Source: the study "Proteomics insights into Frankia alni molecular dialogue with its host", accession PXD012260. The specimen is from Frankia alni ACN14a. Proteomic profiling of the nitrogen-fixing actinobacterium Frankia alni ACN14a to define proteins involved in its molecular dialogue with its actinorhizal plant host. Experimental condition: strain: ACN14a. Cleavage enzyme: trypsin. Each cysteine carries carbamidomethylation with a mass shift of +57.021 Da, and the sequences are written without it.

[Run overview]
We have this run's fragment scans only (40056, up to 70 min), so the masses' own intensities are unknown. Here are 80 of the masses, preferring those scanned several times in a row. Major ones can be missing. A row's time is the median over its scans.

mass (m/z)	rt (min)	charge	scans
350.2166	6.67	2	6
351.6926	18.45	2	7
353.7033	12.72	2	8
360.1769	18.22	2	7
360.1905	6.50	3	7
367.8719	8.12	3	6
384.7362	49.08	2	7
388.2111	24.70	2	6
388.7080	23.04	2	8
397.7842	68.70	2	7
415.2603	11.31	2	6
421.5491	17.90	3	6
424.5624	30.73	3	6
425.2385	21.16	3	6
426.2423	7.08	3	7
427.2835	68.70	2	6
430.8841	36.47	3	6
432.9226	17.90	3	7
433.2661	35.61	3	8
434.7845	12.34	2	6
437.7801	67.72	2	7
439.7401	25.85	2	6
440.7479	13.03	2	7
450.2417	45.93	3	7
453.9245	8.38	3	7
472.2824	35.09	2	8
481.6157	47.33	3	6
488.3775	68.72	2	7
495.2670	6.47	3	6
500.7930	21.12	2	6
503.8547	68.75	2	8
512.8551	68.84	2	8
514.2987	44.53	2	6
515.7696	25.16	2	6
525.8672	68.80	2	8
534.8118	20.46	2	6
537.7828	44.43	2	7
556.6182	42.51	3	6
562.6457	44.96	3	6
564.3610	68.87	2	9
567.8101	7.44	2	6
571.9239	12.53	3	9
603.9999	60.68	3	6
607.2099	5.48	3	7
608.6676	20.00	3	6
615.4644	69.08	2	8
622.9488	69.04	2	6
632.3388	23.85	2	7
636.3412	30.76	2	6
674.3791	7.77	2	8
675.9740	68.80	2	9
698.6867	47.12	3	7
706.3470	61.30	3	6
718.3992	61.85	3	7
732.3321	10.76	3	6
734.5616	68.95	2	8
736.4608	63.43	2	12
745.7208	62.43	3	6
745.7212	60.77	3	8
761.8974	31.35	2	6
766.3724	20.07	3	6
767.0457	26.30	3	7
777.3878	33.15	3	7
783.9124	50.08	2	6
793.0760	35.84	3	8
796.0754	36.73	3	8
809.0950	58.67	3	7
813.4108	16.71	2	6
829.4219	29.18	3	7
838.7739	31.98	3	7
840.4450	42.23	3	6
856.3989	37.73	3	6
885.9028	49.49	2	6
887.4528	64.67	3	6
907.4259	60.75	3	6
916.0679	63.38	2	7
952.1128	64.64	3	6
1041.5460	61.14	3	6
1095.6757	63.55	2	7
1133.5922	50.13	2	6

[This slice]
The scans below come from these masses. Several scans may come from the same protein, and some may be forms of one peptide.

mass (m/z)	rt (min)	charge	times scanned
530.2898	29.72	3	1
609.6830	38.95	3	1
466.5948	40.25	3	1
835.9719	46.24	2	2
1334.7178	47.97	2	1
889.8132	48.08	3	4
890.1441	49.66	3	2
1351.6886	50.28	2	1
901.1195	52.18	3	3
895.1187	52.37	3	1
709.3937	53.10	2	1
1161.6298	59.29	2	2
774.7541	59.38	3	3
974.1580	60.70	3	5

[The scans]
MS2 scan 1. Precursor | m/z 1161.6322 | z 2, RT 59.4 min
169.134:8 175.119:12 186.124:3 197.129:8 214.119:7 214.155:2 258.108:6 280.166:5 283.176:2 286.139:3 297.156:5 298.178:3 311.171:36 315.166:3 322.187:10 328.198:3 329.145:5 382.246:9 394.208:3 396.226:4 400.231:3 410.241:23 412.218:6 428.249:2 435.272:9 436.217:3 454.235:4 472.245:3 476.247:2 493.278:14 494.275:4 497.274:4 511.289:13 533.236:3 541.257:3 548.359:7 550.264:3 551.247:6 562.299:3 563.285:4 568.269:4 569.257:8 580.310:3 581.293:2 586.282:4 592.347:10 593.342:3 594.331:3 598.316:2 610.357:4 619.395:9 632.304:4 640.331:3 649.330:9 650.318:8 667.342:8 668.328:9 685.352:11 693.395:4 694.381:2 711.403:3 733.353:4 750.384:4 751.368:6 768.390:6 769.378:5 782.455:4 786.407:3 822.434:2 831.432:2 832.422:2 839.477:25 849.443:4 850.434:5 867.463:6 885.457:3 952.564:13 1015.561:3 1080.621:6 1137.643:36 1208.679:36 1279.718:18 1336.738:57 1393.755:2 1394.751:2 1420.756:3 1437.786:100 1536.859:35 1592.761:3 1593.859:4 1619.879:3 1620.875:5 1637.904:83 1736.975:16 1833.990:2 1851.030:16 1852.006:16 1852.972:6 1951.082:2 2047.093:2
Ions assigned:
m/z 175.12: y1 +R
m/z 322.19: y2 +F
m/z 435.27: y3 +L
m/z 548.36: y4 +L
m/z 619.40: y5 +A
m/z 782.46: y6 +Y
m/z 839.48: y7 +G
m/z 952.56: y8 +I
m/z 1080.62: y9 +Q
m/z 1137.64: y10 +G
m/z 1208.68: y11 +A
m/z 1279.72: y12 +A
m/z 1336.74: y13 +G
m/z 1437.79: y14 +T
m/z 1536.86: y15 +V
m/z 1637.90: y16 +T
m/z 1736.98: y17 +V
m/z 1851.03: y18 +N
m/z 472.25: b5
m/z 586.28: b6 +N
m/z 685.35: b7 +V
m/z 786.41: b8 +T
m/z 1420.76: y14-NH3
m/z 1619.88: y16-H2O
m/z 1620.88: y16-NH3
m/z 1833.99: y18-NH3
m/z 1015.56: y20-NH3²⁺
m/z 258.11: b3-H2O
m/z 568.27: b6-H2O
m/z 569.26: b6-NH3
m/z 667.34: b7-H2O
m/z 668.33: b7-NH3
m/z 768.39: b8-H2O
m/z 769.38: b8-NH3
m/z 867.46: b9-H2O
m/z 169.13: internal PV-CO
m/z 186.12: internal VN-CO
m/z 197.13: internal PV
m/z 214.12: internal VN
m/z 280.17: internal TPV-H2O
m/z 286.14: internal STP
m/z 297.16: internal NVT-H2O
m/z 298.18: internal TPV
m/z 311.17: internal PVN
m/z 315.17: internal NVT
m/z 410.24: internal PVNV
m/z 412.22: internal TPVN
m/z 511.29: internal PVNVT
m/z 610.36: internal PVNVTV
Ranked matches:
#1 SSTPVNVTVTGAAGQIGYALLFR, high
Protein: Malate dehydrogenase (mdh, Q0RE66)

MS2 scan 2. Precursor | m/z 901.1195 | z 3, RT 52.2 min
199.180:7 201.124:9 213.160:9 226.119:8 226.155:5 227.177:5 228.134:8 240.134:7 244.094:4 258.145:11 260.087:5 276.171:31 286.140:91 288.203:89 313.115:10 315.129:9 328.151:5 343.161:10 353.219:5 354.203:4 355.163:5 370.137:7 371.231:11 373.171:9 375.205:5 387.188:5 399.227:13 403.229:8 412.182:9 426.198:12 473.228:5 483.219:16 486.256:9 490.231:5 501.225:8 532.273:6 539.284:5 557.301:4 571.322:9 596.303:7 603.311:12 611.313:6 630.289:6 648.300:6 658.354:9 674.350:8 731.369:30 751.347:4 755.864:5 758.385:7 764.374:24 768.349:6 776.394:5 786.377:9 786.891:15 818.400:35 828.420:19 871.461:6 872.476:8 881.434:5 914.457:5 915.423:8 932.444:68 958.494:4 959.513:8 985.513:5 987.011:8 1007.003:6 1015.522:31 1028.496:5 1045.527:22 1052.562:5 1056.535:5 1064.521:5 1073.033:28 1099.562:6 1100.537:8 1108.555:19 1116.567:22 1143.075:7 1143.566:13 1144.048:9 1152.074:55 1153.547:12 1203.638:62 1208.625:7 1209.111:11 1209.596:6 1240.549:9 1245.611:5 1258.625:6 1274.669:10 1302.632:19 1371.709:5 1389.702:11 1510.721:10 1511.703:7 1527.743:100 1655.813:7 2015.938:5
Ions assigned:
m/z 288.20: y2 +IR
m/z 403.23: y3 +D
m/z 532.27: y4 +E
m/z 603.31: y5 +A
m/z 674.35: y6 +A
m/z 731.37: y7 +G
m/z 818.40: y8 +S
m/z 932.44: y9 +N
m/z 1045.53: y10 +I
m/z 1116.57: y11 +A
m/z 1245.61: y12 +E
m/z 1302.63: y13 +G
m/z 1527.74: y15 +PQ
m/z 764.37: y15²⁺
m/z 828.42: y16²⁺ +K
m/z 958.49: y18²⁺ +IF
m/z 987.01: y19²⁺ +G
m/z 1015.52: y20²⁺ +G
m/z 1073.03: y21²⁺ +N[Deamidated]
m/z 1108.56: y22²⁺ +A
m/z 1152.07: y23²⁺ +S
m/z 286.14: b3 +GDL
m/z 399.23: b4 +L
m/z 486.26: b5 +S
m/z 557.30: b6 +A
m/z 915.42: y9-NH3
m/z 1510.72: y15-NH3
m/z 755.86: y15-NH3²⁺
m/z 1007.00: y20-NH3²⁺
m/z 1064.52: y21-NH3²⁺
m/z 1143.08: y23-H2O²⁺
m/z 1143.57: y23-NH3²⁺
m/z 539.28: b6-H2O
m/z 768.35: b9-H2O
m/z 881.43: b10-H2O
m/z 1028.50: b11-H2O
m/z 258.15: a3
m/z 371.23: a4
m/z 199.18: internal LL-CO
m/z 201.12: internal LS
m/z 226.12: internal PQ
m/z 226.16: internal KP
m/z 227.18: internal LL
m/z 228.13: internal IN
m/z 244.09: internal AN[Deamidated]G
m/z 276.17: internal FK
m/z 315.13: internal QGE
m/z 343.16: internal N[Deamidated]GGI
m/z 375.21: internal GGIF
m/z 387.19: internal LSAN[Deamidated]
m/z 412.18: internal PQGE
m/z 483.22: internal PQGEA
m/z 596.30: internal PQGEAI
Ranked matches:
#1 GDLLSAN[Deamidated]GGIFKPQGEAINSGAAEDIR, high
Protein: Malate dehydrogenase (mdh, Q0RE66)

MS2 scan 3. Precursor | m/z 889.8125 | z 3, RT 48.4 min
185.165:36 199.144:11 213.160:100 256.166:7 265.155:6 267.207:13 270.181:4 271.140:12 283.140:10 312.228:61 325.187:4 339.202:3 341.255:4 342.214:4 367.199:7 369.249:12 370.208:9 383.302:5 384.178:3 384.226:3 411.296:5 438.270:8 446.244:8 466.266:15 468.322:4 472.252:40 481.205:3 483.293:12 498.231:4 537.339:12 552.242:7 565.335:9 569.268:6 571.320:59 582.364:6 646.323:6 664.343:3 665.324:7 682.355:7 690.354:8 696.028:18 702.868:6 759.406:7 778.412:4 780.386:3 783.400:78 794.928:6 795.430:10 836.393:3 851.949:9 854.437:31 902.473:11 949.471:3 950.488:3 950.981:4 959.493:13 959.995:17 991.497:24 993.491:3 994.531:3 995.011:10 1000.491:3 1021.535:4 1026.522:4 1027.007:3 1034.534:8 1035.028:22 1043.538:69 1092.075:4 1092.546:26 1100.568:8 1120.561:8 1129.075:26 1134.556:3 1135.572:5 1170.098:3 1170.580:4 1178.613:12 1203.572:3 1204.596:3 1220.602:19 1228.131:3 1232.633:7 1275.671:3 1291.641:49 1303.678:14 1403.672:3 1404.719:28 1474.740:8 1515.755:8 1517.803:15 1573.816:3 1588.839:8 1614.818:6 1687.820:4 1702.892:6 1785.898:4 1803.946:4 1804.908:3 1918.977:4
Ions assigned:
m/z 472.25: y4
m/z 571.32: y5 +V
m/z 783.40: y7 +PD
m/z 854.44: y8 +A
m/z 991.50: y9 +H
m/z 1092.55: y10 +T
m/z 1220.60: y11 +Q
m/z 1291.64: y12 +A
m/z 646.32: y12²⁺
m/z 1404.72: y13 +I
m/z 702.87: y13²⁺
m/z 1517.80: y14 +L
m/z 759.41: y14²⁺
m/z 1588.84: y15 +A
m/z 794.93: y15²⁺
m/z 1702.89: y16 +N
m/z 851.95: y16²⁺
m/z 1803.95: y17 +T
m/z 902.47: y17²⁺
m/z 959.49: y18²⁺ +N
m/z 995.01: y19²⁺ +A
m/z 1043.54: y20²⁺ +P
m/z 1100.57: y21²⁺ +N
m/z 1129.08: y22²⁺ +G
m/z 1178.61: y23²⁺ +V
m/z 1228.13: y24²⁺ +V
m/z 213.16: b2 +VL
m/z 312.23: b3 +V
m/z 411.30: b4 +V
m/z 468.32: b5 +G
m/z 582.36: b6 +N
m/z 1203.57: y11-NH3
m/z 950.49: y18-H2O²⁺
m/z 950.98: y18-NH3²⁺
m/z 1034.53: y20-H2O²⁺
m/z 1035.03: y20-NH3²⁺
m/z 1120.56: y22-NH3²⁺
m/z 1170.10: y23-NH3²⁺
m/z 1275.67: y25-H2O²⁺
m/z 565.34: b6-NH3
m/z 185.17: a2
m/z 383.30: a4
m/z 199.14: internal VV
m/z 256.17: internal VVG
m/z 271.14: internal VGN
m/z 283.14: internal NPA
m/z 369.25: internal LVVG
m/z 370.21: internal VVGN
m/z 498.23: internal PANTN
m/z 569.27: internal PANTNA
m/z 795.43: y15²⁺ 13C
m/z 960.00: y18²⁺ 13C
Ranked matches:
#1 VLVVGNPANTNALIAQTHAPDVPAER, high
Protein: Malate dehydrogenase (mdh, Q0RE66)

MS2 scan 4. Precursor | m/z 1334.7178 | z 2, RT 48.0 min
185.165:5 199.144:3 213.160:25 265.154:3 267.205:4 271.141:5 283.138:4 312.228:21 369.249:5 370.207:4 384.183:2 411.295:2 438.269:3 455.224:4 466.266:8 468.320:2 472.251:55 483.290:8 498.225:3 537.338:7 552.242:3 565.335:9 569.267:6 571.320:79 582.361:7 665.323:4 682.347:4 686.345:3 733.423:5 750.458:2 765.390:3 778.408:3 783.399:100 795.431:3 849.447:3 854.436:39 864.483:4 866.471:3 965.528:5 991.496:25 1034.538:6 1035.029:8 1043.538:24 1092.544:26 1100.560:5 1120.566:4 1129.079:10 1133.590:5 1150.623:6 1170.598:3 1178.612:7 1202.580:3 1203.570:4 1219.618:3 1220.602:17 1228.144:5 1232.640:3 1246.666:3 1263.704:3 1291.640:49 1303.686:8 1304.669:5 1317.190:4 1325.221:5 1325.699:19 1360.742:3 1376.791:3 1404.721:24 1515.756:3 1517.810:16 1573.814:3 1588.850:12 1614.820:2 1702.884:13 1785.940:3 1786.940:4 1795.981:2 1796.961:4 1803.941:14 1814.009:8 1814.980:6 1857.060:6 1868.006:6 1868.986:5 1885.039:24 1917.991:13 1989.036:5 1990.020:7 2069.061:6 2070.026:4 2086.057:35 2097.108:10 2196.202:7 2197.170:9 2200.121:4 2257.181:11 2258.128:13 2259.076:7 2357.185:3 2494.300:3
Ions assigned:
m/z 472.25: y4
m/z 571.32: y5 +V
m/z 686.35: y6 +D
m/z 783.40: y7 +P
m/z 854.44: y8 +A
m/z 991.50: y9 +H
m/z 1092.54: y10 +T
m/z 1220.60: y11 +Q
m/z 1291.64: y12 +A
m/z 1404.72: y13 +I
m/z 1517.81: y14 +L
m/z 1588.85: y15 +A
m/z 1702.88: y16 +N
m/z 1803.94: y17 +T
m/z 1917.99: y18 +N
m/z 1989.04: y19 +A
m/z 2086.06: y20 +P
m/z 1043.54: y20²⁺
m/z 2200.12: y21 +N
m/z 1100.56: y21²⁺
m/z 1129.08: y22²⁺ +G
m/z 1178.61: y23²⁺ +V
m/z 1228.14: y24²⁺ +V
m/z 213.16: b2 +VL
m/z 312.23: b3 +V
m/z 411.30: b4 +V
m/z 468.32: b5 +G
m/z 582.36: b6 +N
m/z 750.46: b8 +PA
m/z 864.48: b9 +N
m/z 965.53: b10 +T
m/z 1150.62: b12 +NA
m/z 1263.70: b13 +L
m/z 1376.79: b14 +I
m/z 1814.01: b18
m/z 1885.04: b19 +A
m/z 2097.11: b21 +PD
m/z 2196.20: b22 +V
m/z 455.22: y4-NH3
m/z 765.39: y7-H2O
m/z 1202.58: y11-H2O
m/z 1203.57: y11-NH3
m/z 1785.94: y17-H2O
m/z 2069.06: y20-NH3
m/z 1034.54: y20-H2O²⁺
m/z 1035.03: y20-NH3²⁺
m/z 1120.57: y22-NH3²⁺
m/z 1219.62: y24-NH3²⁺
m/z 565.34: b6-NH3
m/z 733.42: b8-NH3
m/z 1133.59: b12-NH3
m/z 1246.67: b13-NH3
m/z 1795.98: b18-H2O
m/z 1796.96: b18-NH3
m/z 1868.01: b19-NH3
m/z 185.17: a2
m/z 1325.22: precursor-H2O²⁺
m/z 1325.70: precursor-NH3²⁺
m/z 199.14: internal VV
m/z 271.14: internal VGN
m/z 283.14: internal NPA
m/z 369.25: internal LVVG
m/z 370.21: internal VVGN
m/z 569.27: internal PANTNA
m/z 1786.94: y17-H2O 13C
Ranked matches:
#1 VLVVGNPANTNALIAQTHAPDVPAER at M+1, high
Protein: Malate dehydrogenase (mdh, Q0RE66)

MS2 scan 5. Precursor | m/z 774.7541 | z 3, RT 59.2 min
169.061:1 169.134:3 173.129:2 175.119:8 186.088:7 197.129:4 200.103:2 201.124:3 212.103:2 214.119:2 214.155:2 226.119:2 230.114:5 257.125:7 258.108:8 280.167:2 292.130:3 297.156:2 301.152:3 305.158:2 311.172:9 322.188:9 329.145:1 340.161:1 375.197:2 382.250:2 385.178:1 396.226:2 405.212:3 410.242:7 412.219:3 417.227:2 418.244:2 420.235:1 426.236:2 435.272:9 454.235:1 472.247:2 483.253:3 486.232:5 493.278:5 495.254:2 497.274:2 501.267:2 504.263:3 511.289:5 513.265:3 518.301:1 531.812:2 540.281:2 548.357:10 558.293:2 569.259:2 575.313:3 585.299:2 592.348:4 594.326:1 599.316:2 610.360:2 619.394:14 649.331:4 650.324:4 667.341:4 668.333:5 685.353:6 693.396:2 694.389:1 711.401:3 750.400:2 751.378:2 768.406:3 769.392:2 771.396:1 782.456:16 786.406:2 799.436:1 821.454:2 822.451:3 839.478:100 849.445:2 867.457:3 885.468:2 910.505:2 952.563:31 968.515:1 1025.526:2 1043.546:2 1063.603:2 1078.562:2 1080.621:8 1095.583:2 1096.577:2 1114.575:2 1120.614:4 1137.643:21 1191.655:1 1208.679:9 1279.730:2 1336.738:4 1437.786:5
Same neutral mass as scan 1, in a different charge state and at about the same time. Shared peaks include scan 1's y6, y7, y8, y9, y10, y11, y13 and y14.
Ions assigned:
m/z 175.12: y1 +R
m/z 322.19: y2 +F
m/z 435.27: y3 +L
m/z 548.36: y4 +L
m/z 619.39: y5 +A
m/z 782.46: y6 +Y
m/z 839.48: y7 +G
m/z 952.56: y8 +I
m/z 1080.62: y9 +Q
m/z 1137.64: y10 +G
m/z 1208.68: y11 +A
m/z 1336.74: y13 +GA
m/z 1437.79: y14 +T
m/z 685.35: b7
m/z 786.41: b8 +T
m/z 885.47: b9 +V
m/z 1043.55: b11 +TG
m/z 1114.58: b12 +A
m/z 305.16: y2-NH3
m/z 418.24: y3-NH3
m/z 822.45: y7-NH3
m/z 1063.60: y9-NH3
m/z 1120.61: y10-NH3
m/z 1191.66: y11-NH3
m/z 258.11: b3-H2O
m/z 454.24: b5-H2O
m/z 569.26: b6-NH3
m/z 667.34: b7-H2O
m/z 867.46: b9-H2O
m/z 968.52: b10-H2O
m/z 1025.53: b11-H2O
m/z 169.13: internal PV-CO
m/z 173.13: internal VT-CO
m/z 186.09: internal GQ
m/z 197.13: internal PV
m/z 200.10: internal GAA
m/z 201.12: internal VT
m/z 212.10: internal TGA-H2O
m/z 214.12: internal VN
m/z 230.11: internal TGA
m/z 257.13: internal AGQ
m/z 292.13: internal GYA
m/z 301.15: internal TGAA
m/z 311.17: internal PVN
m/z 405.21: internal IGYA
m/z 410.24: internal PVNV
m/z 412.22: internal TPVN
m/z 511.29: internal PVNVT
m/z 610.36: internal PVNVTV
Ranked matches:
#1 SSTPVNVTVTGAAGQIGYALLFR, high
Protein: Malate dehydrogenase (mdh, Q0RE66)

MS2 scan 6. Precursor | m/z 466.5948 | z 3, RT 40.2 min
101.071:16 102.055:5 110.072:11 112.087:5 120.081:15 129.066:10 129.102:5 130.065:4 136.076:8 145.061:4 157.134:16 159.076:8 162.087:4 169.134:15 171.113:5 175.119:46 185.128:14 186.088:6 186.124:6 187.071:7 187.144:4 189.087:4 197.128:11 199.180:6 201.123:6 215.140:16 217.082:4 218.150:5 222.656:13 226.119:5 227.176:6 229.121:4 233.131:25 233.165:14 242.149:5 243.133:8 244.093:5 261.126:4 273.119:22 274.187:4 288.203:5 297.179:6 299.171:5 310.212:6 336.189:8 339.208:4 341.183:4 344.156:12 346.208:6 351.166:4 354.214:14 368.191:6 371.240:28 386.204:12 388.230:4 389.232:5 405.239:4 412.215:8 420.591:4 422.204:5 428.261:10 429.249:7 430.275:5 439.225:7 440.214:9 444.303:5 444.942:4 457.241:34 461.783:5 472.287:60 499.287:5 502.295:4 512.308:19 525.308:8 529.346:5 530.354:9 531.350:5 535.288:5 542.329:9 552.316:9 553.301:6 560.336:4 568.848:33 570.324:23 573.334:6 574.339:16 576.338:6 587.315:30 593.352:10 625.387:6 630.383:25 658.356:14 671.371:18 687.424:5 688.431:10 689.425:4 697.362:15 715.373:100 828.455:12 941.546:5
Ions assigned:
m/z 175.12: y1 +R
m/z 274.19: y2 +V
m/z 371.24: y3 +P
m/z 186.12: y3²⁺
m/z 472.29: y4 +T
m/z 587.32: y5 +D
m/z 658.36: y6 +A
m/z 715.37: y7 +G
m/z 828.46: y8 +L
m/z 941.55: y9 +L
m/z 185.13: b2 +IA
m/z 457.24: b5 +SGQ
m/z 570.32: b6 +L
m/z 354.21: y3-NH3
m/z 697.36: y7-H2O
m/z 440.21: b5-NH3
m/z 552.32: b6-H2O
m/z 553.30: b6-NH3
m/z 157.13: a2
m/z 542.33: a6
m/z 129.07: internal GA
m/z 145.06: internal SG
m/z 159.08: internal AS
m/z 169.13: internal PV-CO
m/z 171.11: internal LG
m/z 186.09: internal GQ
m/z 187.07: internal AD
m/z 189.09: internal DT-CO
m/z 197.13: internal PV
m/z 199.18: internal LL-CO
m/z 217.08: internal DT
m/z 227.18: internal LL
m/z 242.15: internal QL
m/z 244.09: internal GAD
m/z 273.12: internal SGQ
m/z 299.17: internal GQL
m/z 344.16: internal ASGQ
m/z 386.20: internal SGQL
m/z 101.07: immonium Q
m/z 112.09: immonium R-NH3
Ranked matches:
#1 IASGQLLGADTPVR, high
Protein: Malate dehydrogenase (mdh, Q0RE66)

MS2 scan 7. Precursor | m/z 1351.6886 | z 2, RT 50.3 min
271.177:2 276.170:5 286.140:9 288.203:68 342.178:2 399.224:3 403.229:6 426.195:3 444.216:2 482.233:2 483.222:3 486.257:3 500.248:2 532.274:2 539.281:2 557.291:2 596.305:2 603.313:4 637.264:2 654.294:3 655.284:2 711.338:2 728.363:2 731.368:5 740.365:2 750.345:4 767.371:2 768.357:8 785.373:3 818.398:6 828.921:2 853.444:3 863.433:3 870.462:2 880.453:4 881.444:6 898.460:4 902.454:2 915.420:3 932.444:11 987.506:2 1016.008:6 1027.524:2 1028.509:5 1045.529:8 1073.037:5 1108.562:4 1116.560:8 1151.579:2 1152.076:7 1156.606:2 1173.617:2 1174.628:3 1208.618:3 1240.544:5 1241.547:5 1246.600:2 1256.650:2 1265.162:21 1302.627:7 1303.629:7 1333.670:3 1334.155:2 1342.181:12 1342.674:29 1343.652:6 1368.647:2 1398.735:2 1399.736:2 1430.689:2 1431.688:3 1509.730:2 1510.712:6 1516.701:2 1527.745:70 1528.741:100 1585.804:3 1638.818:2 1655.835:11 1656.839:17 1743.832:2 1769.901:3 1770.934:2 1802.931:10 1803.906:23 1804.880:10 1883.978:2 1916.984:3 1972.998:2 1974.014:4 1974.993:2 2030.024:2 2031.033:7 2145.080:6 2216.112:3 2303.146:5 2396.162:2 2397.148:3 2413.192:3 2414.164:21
Ions assigned:
m/z 288.20: y2 +IR
m/z 403.23: y3 +D
m/z 532.27: y4 +E
m/z 603.31: y5 +A
m/z 731.37: y7 +GA
m/z 818.40: y8 +S
m/z 932.44: y9 +N
m/z 1116.56: y11 +AI
m/z 1302.63: y13 +GE
m/z 1431.69: y14 +Q[Deamidated]
m/z 1528.74: y15 +P
m/z 1803.91: y17 +FK
m/z 902.45: y17²⁺
m/z 1916.98: y18 +I
m/z 1974.01: y19 +G
m/z 987.51: y19²⁺
m/z 2031.03: y20 +G
m/z 1016.01: y20²⁺
m/z 2145.08: y21 +N
m/z 1073.04: y21²⁺
m/z 2216.11: y22 +A
m/z 1108.56: y22²⁺
m/z 2303.15: y23 +S
m/z 1152.08: y23²⁺
m/z 1208.62: y24²⁺ +L
m/z 1265.16: y25²⁺ +L
m/z 286.14: b3 +GDL
m/z 399.22: b4 +L
m/z 486.26: b5 +S
m/z 557.29: b6 +A
m/z 728.36: b8 +NG
m/z 785.37: b9 +G
m/z 898.46: b10 +I
m/z 1045.53: b11 +F
m/z 1173.62: b12 +K
m/z 1399.74: b14 +PQ[Deamidated]
m/z 1585.80: b16 +GE
m/z 1656.84: b17 +A
m/z 828.92: b17²⁺
m/z 1769.90: b18 +I
m/z 1883.98: b19 +N
m/z 2414.16: b25
m/z 271.18: y2-NH3
m/z 915.42: y9-NH3
m/z 1510.71: y15-H2O
m/z 1256.65: y25-NH3²⁺
m/z 539.28: b6-H2O
m/z 711.34: b8-NH3
m/z 767.37: b9-H2O
m/z 768.36: b9-NH3
m/z 880.45: b10-H2O
m/z 881.44: b10-NH3
m/z 1027.52: b11-H2O
m/z 1028.51: b11-NH3
m/z 1156.61: b12-NH3
m/z 1638.82: b17-H2O
m/z 2396.16: b25-H2O
m/z 2397.15: b25-NH3
m/z 1342.18: precursor-H2O²⁺
m/z 1342.67: precursor-NH3²⁺
m/z 276.17: internal FK
m/z 342.18: internal NGGI
m/z 1174.63: b12 13C
m/z 1303.63: y13 13C
Ranked matches:
#1 GDLLSANGGIFKPQ[Deamidated]GEAINSGAAEDIR at M+1, fairly high
Protein: Malate dehydrogenase (mdh, Q0RE66)

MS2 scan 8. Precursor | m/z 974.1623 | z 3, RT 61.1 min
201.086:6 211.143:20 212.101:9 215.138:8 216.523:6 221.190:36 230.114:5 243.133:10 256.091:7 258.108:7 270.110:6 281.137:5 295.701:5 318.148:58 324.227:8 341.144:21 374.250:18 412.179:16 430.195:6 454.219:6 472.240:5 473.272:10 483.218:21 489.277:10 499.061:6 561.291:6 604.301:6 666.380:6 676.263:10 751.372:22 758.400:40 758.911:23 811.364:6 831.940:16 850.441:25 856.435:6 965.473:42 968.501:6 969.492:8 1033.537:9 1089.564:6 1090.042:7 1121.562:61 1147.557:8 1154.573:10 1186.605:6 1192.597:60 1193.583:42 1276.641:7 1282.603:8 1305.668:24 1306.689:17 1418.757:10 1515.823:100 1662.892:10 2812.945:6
Ions assigned:
m/z 374.25: y3 +AKR
m/z 489.28: y4 +D
m/z 604.30: y5 +D
m/z 751.37: y6 +F
m/z 850.44: y7 +V
m/z 965.47: y8 +D
m/z 1121.56: y10 +GV
m/z 561.29: y10²⁺
m/z 1192.60: y11 +A
m/z 1305.67: y12 +L
m/z 1418.76: y13 +L
m/z 1515.82: y14 +P
m/z 758.40: y14²⁺
m/z 1662.89: y15 +F
m/z 831.94: y15²⁺
m/z 968.50: y18²⁺ +DSA
m/z 1089.56: y20²⁺ +LE
m/z 430.20: b5
m/z 856.44: b9
m/z 412.18: b5-H2O
m/z 483.22: b6-H2O
m/z 201.09: internal AE
m/z 211.14: internal PL
m/z 212.10: internal GTA-H2O
m/z 215.14: internal LE-CO
m/z 230.11: internal GTA
m/z 243.13: internal LE
m/z 258.11: internal AEG
m/z 324.23: internal PLL
Ranked matches:
#1 AAEGTALELEDSAFPLLAGVDVFDDAKR, high
Protein: Malate dehydrogenase (mdh, Q0RE66)

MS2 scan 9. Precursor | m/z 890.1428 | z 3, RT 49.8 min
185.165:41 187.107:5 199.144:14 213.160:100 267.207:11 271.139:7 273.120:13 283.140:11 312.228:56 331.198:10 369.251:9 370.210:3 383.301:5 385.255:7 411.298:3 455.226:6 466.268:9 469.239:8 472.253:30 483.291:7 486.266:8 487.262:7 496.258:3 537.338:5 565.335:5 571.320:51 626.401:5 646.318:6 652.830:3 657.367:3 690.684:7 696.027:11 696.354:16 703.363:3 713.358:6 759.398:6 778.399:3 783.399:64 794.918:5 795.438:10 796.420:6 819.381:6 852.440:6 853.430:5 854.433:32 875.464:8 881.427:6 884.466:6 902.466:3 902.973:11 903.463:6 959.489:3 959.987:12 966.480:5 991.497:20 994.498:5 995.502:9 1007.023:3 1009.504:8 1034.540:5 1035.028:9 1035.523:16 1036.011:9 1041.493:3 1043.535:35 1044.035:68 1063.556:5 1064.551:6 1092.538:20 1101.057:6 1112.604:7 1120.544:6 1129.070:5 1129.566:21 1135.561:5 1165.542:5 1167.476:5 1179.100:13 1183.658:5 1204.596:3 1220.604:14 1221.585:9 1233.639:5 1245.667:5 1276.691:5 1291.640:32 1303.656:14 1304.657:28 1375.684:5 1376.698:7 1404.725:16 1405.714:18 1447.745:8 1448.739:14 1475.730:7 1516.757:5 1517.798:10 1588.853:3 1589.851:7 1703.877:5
Relative to scan 3, the neutral mass is about 0.99 Da heavier. Shared peaks include that scan's y11, y12, y12²⁺, y13, y14, y14²⁺, y15 and y15²⁺. Moved by the same mass, divided by the ion's charge: scan 3's y16 to 1703.88, y16²⁺ to 852.44, y17²⁺ to 902.97, y18²⁺ to 959.99, y19²⁺ to 995.50.
Ions assigned:
m/z 472.25: y4
m/z 571.32: y5 +V
m/z 783.40: y7 +PD
m/z 854.43: y8 +A
m/z 991.50: y9 +H
m/z 496.26: y9²⁺
m/z 1092.54: y10 +T
m/z 1220.60: y11 +Q
m/z 1291.64: y12 +A
m/z 646.32: y12²⁺
m/z 1404.73: y13 +I
m/z 1517.80: y14 +L
m/z 759.40: y14²⁺
m/z 1588.85: y15 +A
m/z 794.92: y15²⁺
m/z 1703.88: y16 +N[Deamidated]
m/z 852.44: y16²⁺
m/z 902.97: y17²⁺ +T
m/z 959.99: y18²⁺ +N
m/z 995.50: y19²⁺ +A
m/z 1044.04: y20²⁺ +P
m/z 1101.06: y21²⁺ +N
m/z 1129.57: y22²⁺ +G
m/z 1179.10: y23²⁺ +V
m/z 213.16: b2 +VL
m/z 312.23: b3 +V
m/z 411.30: b4 +V
m/z 455.23: y4-NH3
m/z 1035.03: y20-H2O²⁺
m/z 1035.52: y20-NH3²⁺
m/z 1120.54: y22-H2O²⁺
m/z 565.34: b6-NH3
m/z 1063.56: b11-NH3
m/z 185.17: a2
m/z 383.30: a4
m/z 884.47: precursor-NH3³⁺
m/z 199.14: internal VV
m/z 271.14: internal VGN
m/z 283.14: internal NPA
m/z 369.25: internal LVVG
m/z 370.21: internal VVGN
m/z 1064.55: b11-NH3 13C
Ranked matches:
#1 VLVVGNPANTN[Deamidated]ALIAQTHAPDVPAER, high
Protein: Malate dehydrogenase (mdh, Q0RE66)

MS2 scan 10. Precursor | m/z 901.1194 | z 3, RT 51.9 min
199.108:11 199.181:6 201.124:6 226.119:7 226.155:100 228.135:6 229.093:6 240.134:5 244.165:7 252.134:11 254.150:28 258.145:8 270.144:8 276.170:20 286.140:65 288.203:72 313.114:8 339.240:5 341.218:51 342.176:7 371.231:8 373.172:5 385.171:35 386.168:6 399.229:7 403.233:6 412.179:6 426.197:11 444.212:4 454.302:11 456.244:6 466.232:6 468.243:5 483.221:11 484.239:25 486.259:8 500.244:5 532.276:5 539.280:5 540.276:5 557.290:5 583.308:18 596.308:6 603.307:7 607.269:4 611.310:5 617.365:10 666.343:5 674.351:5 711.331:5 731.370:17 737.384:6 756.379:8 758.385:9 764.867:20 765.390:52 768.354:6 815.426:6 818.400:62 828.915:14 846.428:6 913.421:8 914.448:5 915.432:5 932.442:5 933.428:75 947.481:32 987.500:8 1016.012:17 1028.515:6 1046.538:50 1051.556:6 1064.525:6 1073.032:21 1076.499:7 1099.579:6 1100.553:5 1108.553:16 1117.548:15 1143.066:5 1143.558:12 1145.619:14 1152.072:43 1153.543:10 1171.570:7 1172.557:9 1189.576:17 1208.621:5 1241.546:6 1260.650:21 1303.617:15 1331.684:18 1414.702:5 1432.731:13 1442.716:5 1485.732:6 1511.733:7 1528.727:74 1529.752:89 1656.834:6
The same precursor as scan 2 and at about the same time. A modification may sit on another residue here, which would move the fragments between the two sites. Recurring here: that scan's y4, y5, y6, y7, y8, y21²⁺, y22²⁺ and y23²⁺.
Ions assigned:
m/z 288.20: y2 +IR
m/z 403.23: y3 +D
m/z 532.28: y4 +E
m/z 603.31: y5 +A
m/z 674.35: y6 +A
m/z 731.37: y7 +G
m/z 818.40: y8 +S
m/z 933.43: y9 +N[Deamidated]
m/z 1117.55: y11 +AI
m/z 1303.62: y13 +GE
m/z 1528.73: y15 +PQ
m/z 764.87: y15²⁺
m/z 1656.83: y16 +K
m/z 828.92: y16²⁺
m/z 987.50: y19²⁺ +GIF
m/z 1016.01: y20²⁺ +G
m/z 1073.03: y21²⁺ +N
m/z 1108.55: y22²⁺ +A
m/z 1152.07: y23²⁺ +S
m/z 1208.62: y24²⁺ +L
m/z 286.14: b3 +GDL
m/z 399.23: b4 +L
m/z 486.26: b5 +S
m/z 557.29: b6 +A
m/z 915.43: y9-H2O
m/z 1064.53: y21-NH3²⁺
m/z 1143.07: y23-H2O²⁺
m/z 1143.56: y23-NH3²⁺
m/z 468.24: b5-H2O
m/z 539.28: b6-H2O
m/z 711.33: b8-NH3
m/z 768.35: b9-NH3
m/z 1028.52: b11-NH3
m/z 258.15: a3
m/z 371.23: a4
m/z 201.12: internal LS
m/z 226.12: internal PQ
m/z 226.16: internal KP
m/z 228.14: internal GGI
m/z 229.09: internal NGG
m/z 276.17: internal FK
m/z 342.18: internal NGGI
m/z 373.17: internal IN[Deamidated]SG
m/z 386.17: internal QGEA
m/z 483.22: internal PQGEA
m/z 596.31: internal PQGEAI
Ranked matches:
#1 GDLLSANGGIFKPQGEAIN[Deamidated]SGAAEDIR, high
Protein: Malate dehydrogenase (mdh, Q0RE66)

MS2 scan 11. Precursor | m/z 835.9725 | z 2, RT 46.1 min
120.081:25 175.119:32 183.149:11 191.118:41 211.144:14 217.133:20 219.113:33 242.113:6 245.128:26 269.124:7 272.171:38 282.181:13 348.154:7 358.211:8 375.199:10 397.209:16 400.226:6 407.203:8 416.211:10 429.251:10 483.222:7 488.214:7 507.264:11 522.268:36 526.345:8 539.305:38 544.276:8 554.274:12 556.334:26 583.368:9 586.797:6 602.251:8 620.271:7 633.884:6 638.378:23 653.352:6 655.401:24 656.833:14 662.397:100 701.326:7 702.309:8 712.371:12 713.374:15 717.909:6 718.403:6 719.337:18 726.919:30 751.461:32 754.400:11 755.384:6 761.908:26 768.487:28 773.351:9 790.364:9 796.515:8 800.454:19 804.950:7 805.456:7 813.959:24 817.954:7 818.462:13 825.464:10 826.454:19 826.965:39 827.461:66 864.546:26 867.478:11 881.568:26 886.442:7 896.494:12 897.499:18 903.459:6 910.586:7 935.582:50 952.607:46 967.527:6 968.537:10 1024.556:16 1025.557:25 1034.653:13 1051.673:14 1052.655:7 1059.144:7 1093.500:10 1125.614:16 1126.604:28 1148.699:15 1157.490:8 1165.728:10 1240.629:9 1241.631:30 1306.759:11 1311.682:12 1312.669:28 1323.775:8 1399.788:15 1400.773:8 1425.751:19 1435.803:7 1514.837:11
Ions assigned:
m/z 175.12: y1 +R
m/z 272.17: y2 +P
m/z 556.33: y5 +GAR
m/z 655.40: y6 +V
m/z 768.49: y7 +L
m/z 881.57: y8 +L
m/z 952.61: y9 +A
m/z 1051.67: y10 +V
m/z 526.35: y10²⁺
m/z 1165.73: y11 +N
m/z 583.37: y11²⁺
m/z 633.88: y12²⁺ +T
m/z 1323.78: y13 +G
m/z 662.40: y13²⁺
m/z 726.92: y14²⁺ +E
m/z 800.45: y15²⁺ +F
m/z 219.11: b2 +AF
m/z 348.15: b3 +E
m/z 620.27: b6 +GTN
m/z 719.34: b7 +V
m/z 790.36: b8 +A
m/z 903.46: b9 +L
m/z 1399.79: b14
m/z 539.31: y5-NH3
m/z 638.38: y6-NH3
m/z 751.46: y7-NH3
m/z 864.55: y8-NH3
m/z 935.58: y9-NH3
m/z 1034.65: y10-NH3
m/z 1148.70: y11-NH3
m/z 1306.76: y13-NH3
m/z 1435.80: y14-NH3
m/z 717.91: y14-H2O²⁺
m/z 718.40: y14-NH3²⁺
m/z 488.21: b5-H2O
m/z 602.25: b6-H2O
m/z 701.33: b7-H2O
m/z 702.31: b7-NH3
m/z 773.35: b8-NH3
m/z 886.44: b9-NH3
m/z 191.12: a2
m/z 826.97: precursor-H2O²⁺
m/z 827.46: precursor-NH3²⁺
m/z 120.08: immonium F
Ranked matches:
#1 AFEGTNVALLVGARPR, high
Protein: Malate dehydrogenase (mdh, Q0RE66)

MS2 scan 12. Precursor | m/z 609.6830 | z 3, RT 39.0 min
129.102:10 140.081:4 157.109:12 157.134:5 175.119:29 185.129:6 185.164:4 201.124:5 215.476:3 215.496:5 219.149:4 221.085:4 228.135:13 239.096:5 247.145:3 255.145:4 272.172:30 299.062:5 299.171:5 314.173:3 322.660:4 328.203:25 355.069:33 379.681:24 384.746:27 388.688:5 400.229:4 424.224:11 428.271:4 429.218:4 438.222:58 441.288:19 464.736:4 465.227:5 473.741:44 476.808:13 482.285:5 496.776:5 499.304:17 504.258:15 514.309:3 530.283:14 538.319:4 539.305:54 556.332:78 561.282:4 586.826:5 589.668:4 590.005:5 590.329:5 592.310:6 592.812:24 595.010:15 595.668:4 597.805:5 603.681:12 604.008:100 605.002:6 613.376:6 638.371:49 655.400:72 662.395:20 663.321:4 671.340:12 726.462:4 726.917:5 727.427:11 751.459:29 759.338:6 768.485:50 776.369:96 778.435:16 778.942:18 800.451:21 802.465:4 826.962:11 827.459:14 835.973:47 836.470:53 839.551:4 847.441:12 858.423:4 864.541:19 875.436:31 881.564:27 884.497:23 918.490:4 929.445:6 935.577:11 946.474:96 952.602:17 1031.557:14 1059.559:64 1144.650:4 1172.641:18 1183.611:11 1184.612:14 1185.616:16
Against scan 11, the neutral mass is about 156.10 Da heavier. Shared peaks include scan 11's y5, y6, y7, y8, y9, y13²⁺, y14²⁺ and y15²⁺. Shifted by that mass: scan 11's b3 to 504.26 (b4 here), b6 to 776.37 (b7 here), b7 to 875.44 (b8 here), b8 to 946.47 (b9 here), b9 to 1059.56 (b10 here).
Ions assigned:
m/z 175.12: y1 +R
m/z 272.17: y2 +P
m/z 428.27: y3 +R
m/z 556.33: y5 +GA
m/z 655.40: y6 +V
m/z 328.20: y6²⁺
m/z 768.49: y7 +L
m/z 384.75: y7²⁺
m/z 881.56: y8 +L
m/z 441.29: y8²⁺
m/z 952.60: y9 +A
m/z 476.81: y9²⁺
m/z 662.40: y13²⁺
m/z 726.92: y14²⁺ +E
m/z 800.45: y15²⁺ +F
m/z 835.97: y16²⁺ +A
m/z 504.26: b4
m/z 561.28: b5 +G
m/z 776.37: b7 +TN
m/z 388.69: b7²⁺
m/z 875.44: b8 +V
m/z 438.22: b8²⁺
m/z 946.47: b9 +A
m/z 473.74: b9²⁺
m/z 1059.56: b10 +L
m/z 530.28: b10²⁺
m/z 1172.64: b11 +L
m/z 586.83: b11²⁺
m/z 778.44: b15²⁺
m/z 826.96: b16²⁺ +P
m/z 157.11: y1-H2O
m/z 255.15: y2-NH3
m/z 482.29: y4-NH3
m/z 539.31: y5-NH3
m/z 638.37: y6-NH3
m/z 751.46: y7-NH3
m/z 864.54: y8-NH3
m/z 935.58: y9-NH3
m/z 827.46: y16-NH3²⁺
m/z 322.66: b6-H2O²⁺
m/z 759.34: b7-NH3
m/z 379.68: b7-H2O²⁺
m/z 429.22: b8-H2O²⁺
m/z 929.45: b9-NH3
m/z 464.74: b9-H2O²⁺
m/z 465.23: b9-NH3²⁺
m/z 847.44: a8
m/z 1031.56: a10
m/z 1144.65: a11
m/z 603.68: precursor-H2O³⁺
m/z 604.01: precursor-NH3³⁺
m/z 157.13: internal AL-CO
m/z 185.13: internal AL
m/z 228.14: internal VGA
m/z 778.94: b15²⁺ 13C
m/z 836.47: y16²⁺ 13C
Ranked matches:
#1 RAFEGTNVALLVGARPR, high
Protein: Malate dehydrogenase (mdh, Q0RE66)

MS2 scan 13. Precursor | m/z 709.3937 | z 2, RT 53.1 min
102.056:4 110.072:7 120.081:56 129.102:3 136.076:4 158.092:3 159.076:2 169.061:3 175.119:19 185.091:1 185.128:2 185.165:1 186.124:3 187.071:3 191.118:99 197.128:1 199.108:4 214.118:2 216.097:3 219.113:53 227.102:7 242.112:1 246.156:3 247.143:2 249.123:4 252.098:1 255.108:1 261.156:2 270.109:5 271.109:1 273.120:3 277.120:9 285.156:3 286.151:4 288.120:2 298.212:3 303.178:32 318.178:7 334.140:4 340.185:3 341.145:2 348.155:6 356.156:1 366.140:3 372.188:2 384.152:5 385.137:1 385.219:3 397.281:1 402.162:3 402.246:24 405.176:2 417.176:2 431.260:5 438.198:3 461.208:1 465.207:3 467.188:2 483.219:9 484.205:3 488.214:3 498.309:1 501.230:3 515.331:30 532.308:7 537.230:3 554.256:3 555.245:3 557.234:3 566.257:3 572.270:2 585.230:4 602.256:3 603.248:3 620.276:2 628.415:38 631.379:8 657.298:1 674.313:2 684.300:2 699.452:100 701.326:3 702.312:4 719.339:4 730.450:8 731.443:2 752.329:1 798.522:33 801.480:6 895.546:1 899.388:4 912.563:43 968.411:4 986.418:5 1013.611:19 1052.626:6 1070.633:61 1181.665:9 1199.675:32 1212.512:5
Against scan 11, the neutral mass is about 253.16 Da lighter. Recurring here: that scan's b2, b3, b7 and y1. Moved by the same mass: scan 11's y5 to 303.18 (y3 here), y6 to 402.25 (y4 here), y7 to 515.33 (y5 here), y8 to 628.42 (y6 here), y9 to 699.45 (y7 here).
Ions assigned:
m/z 175.12: y1 +R
m/z 246.16: y2 +A
m/z 303.18: y3 +G
m/z 402.25: y4 +V
m/z 515.33: y5 +L
m/z 628.42: y6 +L
m/z 699.45: y7 +A
m/z 798.52: y8 +V
m/z 912.56: y9 +N
m/z 1013.61: y10 +T
m/z 1070.63: y11 +G
m/z 1199.68: y12 +E
m/z 219.11: b2 +AF
m/z 348.16: b3 +E
m/z 405.18: b4 +G
m/z 719.34: b7 +TNV
m/z 158.09: y1-NH3
m/z 286.15: y3-NH3
m/z 385.22: y4-NH3
m/z 498.31: y5-NH3
m/z 1052.63: y11-H2O
m/z 1181.67: y12-H2O
m/z 488.21: b5-H2O
m/z 602.26: b6-H2O
m/z 701.33: b7-H2O
m/z 702.31: b7-NH3
m/z 191.12: a2
m/z 159.08: internal GT
m/z 169.06: internal EG-H2O
m/z 185.13: internal AL
m/z 186.12: internal NV-CO
m/z 187.07: internal EG
m/z 214.12: internal NV
m/z 216.10: internal TN
m/z 249.12: internal FE-CO
m/z 255.11: internal GTN-H2O
m/z 270.11: internal EGT-H2O
m/z 273.12: internal GTN
m/z 277.12: internal FE
m/z 285.16: internal NVA
m/z 288.12: internal EGT
m/z 298.21: internal ALL
m/z 334.14: internal FEG
m/z 372.19: internal GTNV
m/z 397.28: internal VALL
m/z 402.16: internal EGTN
m/z 102.06: immonium E
m/z 120.08: immonium F
Ranked matches:
#1 AFEGTNVALLVGAR, high
Protein: Malate dehydrogenase (mdh, Q0RE66)

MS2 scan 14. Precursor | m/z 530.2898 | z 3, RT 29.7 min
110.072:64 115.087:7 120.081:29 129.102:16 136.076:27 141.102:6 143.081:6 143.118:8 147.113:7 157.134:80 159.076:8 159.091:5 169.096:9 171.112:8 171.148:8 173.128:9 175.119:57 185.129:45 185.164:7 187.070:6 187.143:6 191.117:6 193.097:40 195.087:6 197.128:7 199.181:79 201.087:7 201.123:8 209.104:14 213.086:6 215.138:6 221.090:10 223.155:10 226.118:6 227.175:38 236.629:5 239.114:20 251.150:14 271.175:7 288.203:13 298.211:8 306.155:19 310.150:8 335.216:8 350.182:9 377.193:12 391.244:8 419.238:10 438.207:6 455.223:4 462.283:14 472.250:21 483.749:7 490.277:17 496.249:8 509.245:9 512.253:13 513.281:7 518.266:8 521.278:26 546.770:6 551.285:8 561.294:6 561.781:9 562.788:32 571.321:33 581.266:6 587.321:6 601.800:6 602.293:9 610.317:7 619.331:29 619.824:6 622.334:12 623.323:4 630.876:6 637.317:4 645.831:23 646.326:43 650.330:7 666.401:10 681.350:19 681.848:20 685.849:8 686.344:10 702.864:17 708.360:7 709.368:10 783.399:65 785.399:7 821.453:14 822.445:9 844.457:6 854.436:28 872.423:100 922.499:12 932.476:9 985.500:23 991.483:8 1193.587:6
Relative to scan 3, this peptide measures about 1078.57 Da lighter. Recurring here: that scan's y4, y5, y7, y8, y9, y12²⁺ and y13²⁺.
Ions assigned:
m/z 175.12: y1 +R
m/z 472.25: y4 +PAE
m/z 236.63: y4²⁺
m/z 571.32: y5 +V
m/z 686.34: y6 +D
m/z 783.40: y7 +P
m/z 854.44: y8 +A
m/z 991.48: y9 +H
m/z 496.25: y9²⁺
m/z 546.77: y10²⁺ +T
m/z 646.33: y12²⁺ +AQ
m/z 702.86: y13²⁺ +I
m/z 185.13: b2 +AL
m/z 298.21: b3 +I
m/z 455.22: y4-NH3
m/z 601.80: y11-H2O²⁺
m/z 602.29: y11-NH3²⁺
m/z 637.32: y12-H2O²⁺
m/z 157.13: a2
m/z 306.16: internal HAP
m/z 310.15: internal THA
m/z 438.21: internal AQTH
m/z 110.07: immonium H
Ranked matches:
#1 ALIAQTHAPDVPAER, high
Protein: Malate dehydrogenase (mdh, Q0RE66)

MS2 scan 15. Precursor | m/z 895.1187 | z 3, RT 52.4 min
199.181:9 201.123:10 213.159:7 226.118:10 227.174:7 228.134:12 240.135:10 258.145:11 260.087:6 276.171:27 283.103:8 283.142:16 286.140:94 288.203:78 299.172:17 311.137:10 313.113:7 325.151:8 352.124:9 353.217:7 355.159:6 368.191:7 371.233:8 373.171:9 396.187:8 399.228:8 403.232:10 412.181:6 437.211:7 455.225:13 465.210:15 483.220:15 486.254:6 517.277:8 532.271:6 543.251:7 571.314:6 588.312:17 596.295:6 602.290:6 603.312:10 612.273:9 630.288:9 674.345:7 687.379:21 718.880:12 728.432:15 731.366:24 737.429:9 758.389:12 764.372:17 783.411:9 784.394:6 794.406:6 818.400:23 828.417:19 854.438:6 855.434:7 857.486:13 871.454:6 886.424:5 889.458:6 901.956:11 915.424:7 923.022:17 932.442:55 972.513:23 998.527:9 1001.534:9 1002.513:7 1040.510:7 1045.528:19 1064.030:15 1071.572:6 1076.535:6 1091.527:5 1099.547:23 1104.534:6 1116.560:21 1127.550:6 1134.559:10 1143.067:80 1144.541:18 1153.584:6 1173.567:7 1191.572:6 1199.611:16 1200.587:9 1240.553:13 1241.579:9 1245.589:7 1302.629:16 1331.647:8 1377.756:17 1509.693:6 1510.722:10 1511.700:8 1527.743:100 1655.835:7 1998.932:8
Relative to scan 10, the neutral mass is about 18.00 Da lighter. Shared peaks include scan 10's b5, y2, y3, y4, y5, y6, y7 and y8. Moved by the same mass, divided by the ion's charge: scan 10's y21²⁺ to 1064.03, y22²⁺ to 1099.55, y23²⁺ to 1143.07, y24²⁺ to 1199.61.
Ions assigned:
m/z 288.20: y2 +IR
m/z 403.23: y3 +D
m/z 532.27: y4 +E
m/z 603.31: y5 +A
m/z 674.35: y6 +A
m/z 731.37: y7 +G
m/z 818.40: y8 +S
m/z 932.44: y9 +N
m/z 1045.53: y10 +I
m/z 1116.56: y11 +A
m/z 1245.59: y12 +E
m/z 1302.63: y13 +G
m/z 1527.74: y15 +PQ
m/z 764.37: y15²⁺
m/z 1655.84: y16 +K
m/z 828.42: y16²⁺
m/z 901.96: y17²⁺ +F
m/z 1064.03: y21²⁺
m/z 1099.55: y22²⁺ +A
m/z 1143.07: y23²⁺ +S
m/z 1199.61: y24²⁺ +L
m/z 286.14: b3 +GDL
m/z 399.23: b4 +L
m/z 486.25: b5 +S
m/z 784.39: b16²⁺
m/z 1076.54: b23²⁺
m/z 915.42: y9-NH3
m/z 1510.72: y15-NH3
m/z 1134.56: y23-NH3²⁺
m/z 258.15: a3
m/z 199.18: internal LL-CO
m/z 201.12: internal LS
m/z 226.12: internal PQ
m/z 227.17: internal LL
m/z 228.13: internal IN
m/z 276.17: internal FK
m/z 283.10: internal AN[Ammonia-loss]GG
m/z 283.14: internal PQG
m/z 299.17: internal AIN
m/z 313.11: internal SAN[Ammonia-loss]G
m/z 325.15: internal N[Ammonia-loss]GGI
m/z 412.18: internal PQGE
m/z 483.22: internal PQGEA
Ranked matches:
#1 GDLLSAN[Ammonia-loss]GGIFKPQGEAINSGAAEDIR, medium
Protein: Malate dehydrogenase (mdh, Q0RE66), if the peptide is right

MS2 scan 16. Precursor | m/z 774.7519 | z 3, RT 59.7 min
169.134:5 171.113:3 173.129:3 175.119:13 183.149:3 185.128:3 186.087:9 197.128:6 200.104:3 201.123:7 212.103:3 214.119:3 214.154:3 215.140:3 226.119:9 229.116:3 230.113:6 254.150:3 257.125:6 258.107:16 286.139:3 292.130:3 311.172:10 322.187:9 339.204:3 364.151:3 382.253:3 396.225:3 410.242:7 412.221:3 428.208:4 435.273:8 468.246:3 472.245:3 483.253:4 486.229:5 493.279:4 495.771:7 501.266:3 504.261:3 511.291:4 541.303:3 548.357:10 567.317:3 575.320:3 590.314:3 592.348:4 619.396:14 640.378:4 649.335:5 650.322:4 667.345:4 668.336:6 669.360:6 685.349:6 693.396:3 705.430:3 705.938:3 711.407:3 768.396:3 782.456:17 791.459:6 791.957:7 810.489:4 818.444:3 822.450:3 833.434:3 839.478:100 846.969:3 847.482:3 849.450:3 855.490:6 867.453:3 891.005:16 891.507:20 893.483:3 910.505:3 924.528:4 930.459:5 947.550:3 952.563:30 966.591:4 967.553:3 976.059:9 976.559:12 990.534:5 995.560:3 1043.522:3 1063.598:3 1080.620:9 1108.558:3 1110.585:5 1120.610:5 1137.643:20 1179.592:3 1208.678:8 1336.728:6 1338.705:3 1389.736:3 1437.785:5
Same precursor as scan 5. Recurring here: that scan's y6, y7, y8, y9, y10, y11, y13 and y14.
Ions assigned:
m/z 175.12: y1 +R
m/z 322.19: y2 +F
m/z 435.27: y3 +L
m/z 548.36: y4 +L
m/z 619.40: y5 +A
m/z 782.46: y6 +Y
m/z 839.48: y7 +G
m/z 952.56: y8 +I
m/z 1080.62: y9 +Q
m/z 1137.64: y10 +G
m/z 1208.68: y11 +A
m/z 1336.73: y13 +GA
m/z 1437.79: y14 +T
m/z 472.25: b5
m/z 685.35: b7 +NV
m/z 822.45: y7-NH3
m/z 1063.60: y9-NH3
m/z 1120.61: y10-NH3
m/z 258.11: b3-H2O
m/z 667.35: b7-H2O
m/z 768.40: b8-H2O
m/z 867.45: b9-H2O
m/z 169.13: internal PV-CO
m/z 171.11: internal IG
m/z 173.13: internal VT-CO
m/z 185.13: internal AL
m/z 186.09: internal GQ
m/z 197.13: internal PV
m/z 200.10: internal GAA
m/z 201.12: internal VT
m/z 212.10: internal TGA-H2O
m/z 214.12: internal VN
m/z 230.11: internal TGA
m/z 257.13: internal AGQ
m/z 286.14: internal STP
m/z 292.13: internal GYA
m/z 311.17: internal PVN
m/z 410.24: internal PVNV
m/z 412.22: internal TPVN
m/z 511.29: internal PVNVT
Ranked matches:
#1 SSTPVNVTVTGAAGQIGYALLFR, high
Protein: Malate dehydrogenase (mdh, Q0RE66)

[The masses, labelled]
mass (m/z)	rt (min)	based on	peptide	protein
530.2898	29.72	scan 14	ALIAQTHAPDVPAER	mdh
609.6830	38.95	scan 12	RAFEGTNVALLVGARPR	mdh
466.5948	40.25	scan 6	IASGQLLGADTPVR	mdh
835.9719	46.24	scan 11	AFEGTNVALLVGARPR	mdh
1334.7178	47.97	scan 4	VLVVGNPANTNALIAQTHAPDVPAER at M+1	mdh
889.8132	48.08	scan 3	VLVVGNPANTNALIAQTHAPDVPAER	mdh
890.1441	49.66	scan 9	VLVVGNPANTN[Deamidated]ALIAQTHAPDVPAER	mdh
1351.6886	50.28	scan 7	GDLLSANGGIFKPQ[Deamidated]GEAINSGAAEDIR at M+1	mdh
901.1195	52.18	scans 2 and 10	GDLLSAN[Deamidated]GGIFKPQGEAINSGAAEDIR	mdh
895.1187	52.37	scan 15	GDLLSAN[Ammonia-loss]GGIFKPQGEAINSGAAEDIR (uncertain)	mdh, if the peptide is right
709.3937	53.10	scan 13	AFEGTNVALLVGAR	mdh
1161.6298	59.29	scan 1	SSTPVNVTVTGAAGQIGYALLFR	mdh
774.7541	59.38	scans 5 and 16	SSTPVNVTVTGAAGQIGYALLFR	mdh
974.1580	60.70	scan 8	AAEGTALELEDSAFPLLAGVDVFDDAKR	mdh

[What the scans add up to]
- Scans 1, 2, 3, 4, 5, 6, 7, 8, 9, 10, 11, 12, 13, 14 and 16: 9 peptides of Malate dehydrogenase (mdh, Q0RE66). These scans cover residues 2-38, 50-93 and 100-152 of its 329 residues. Scan 15 may belong here too.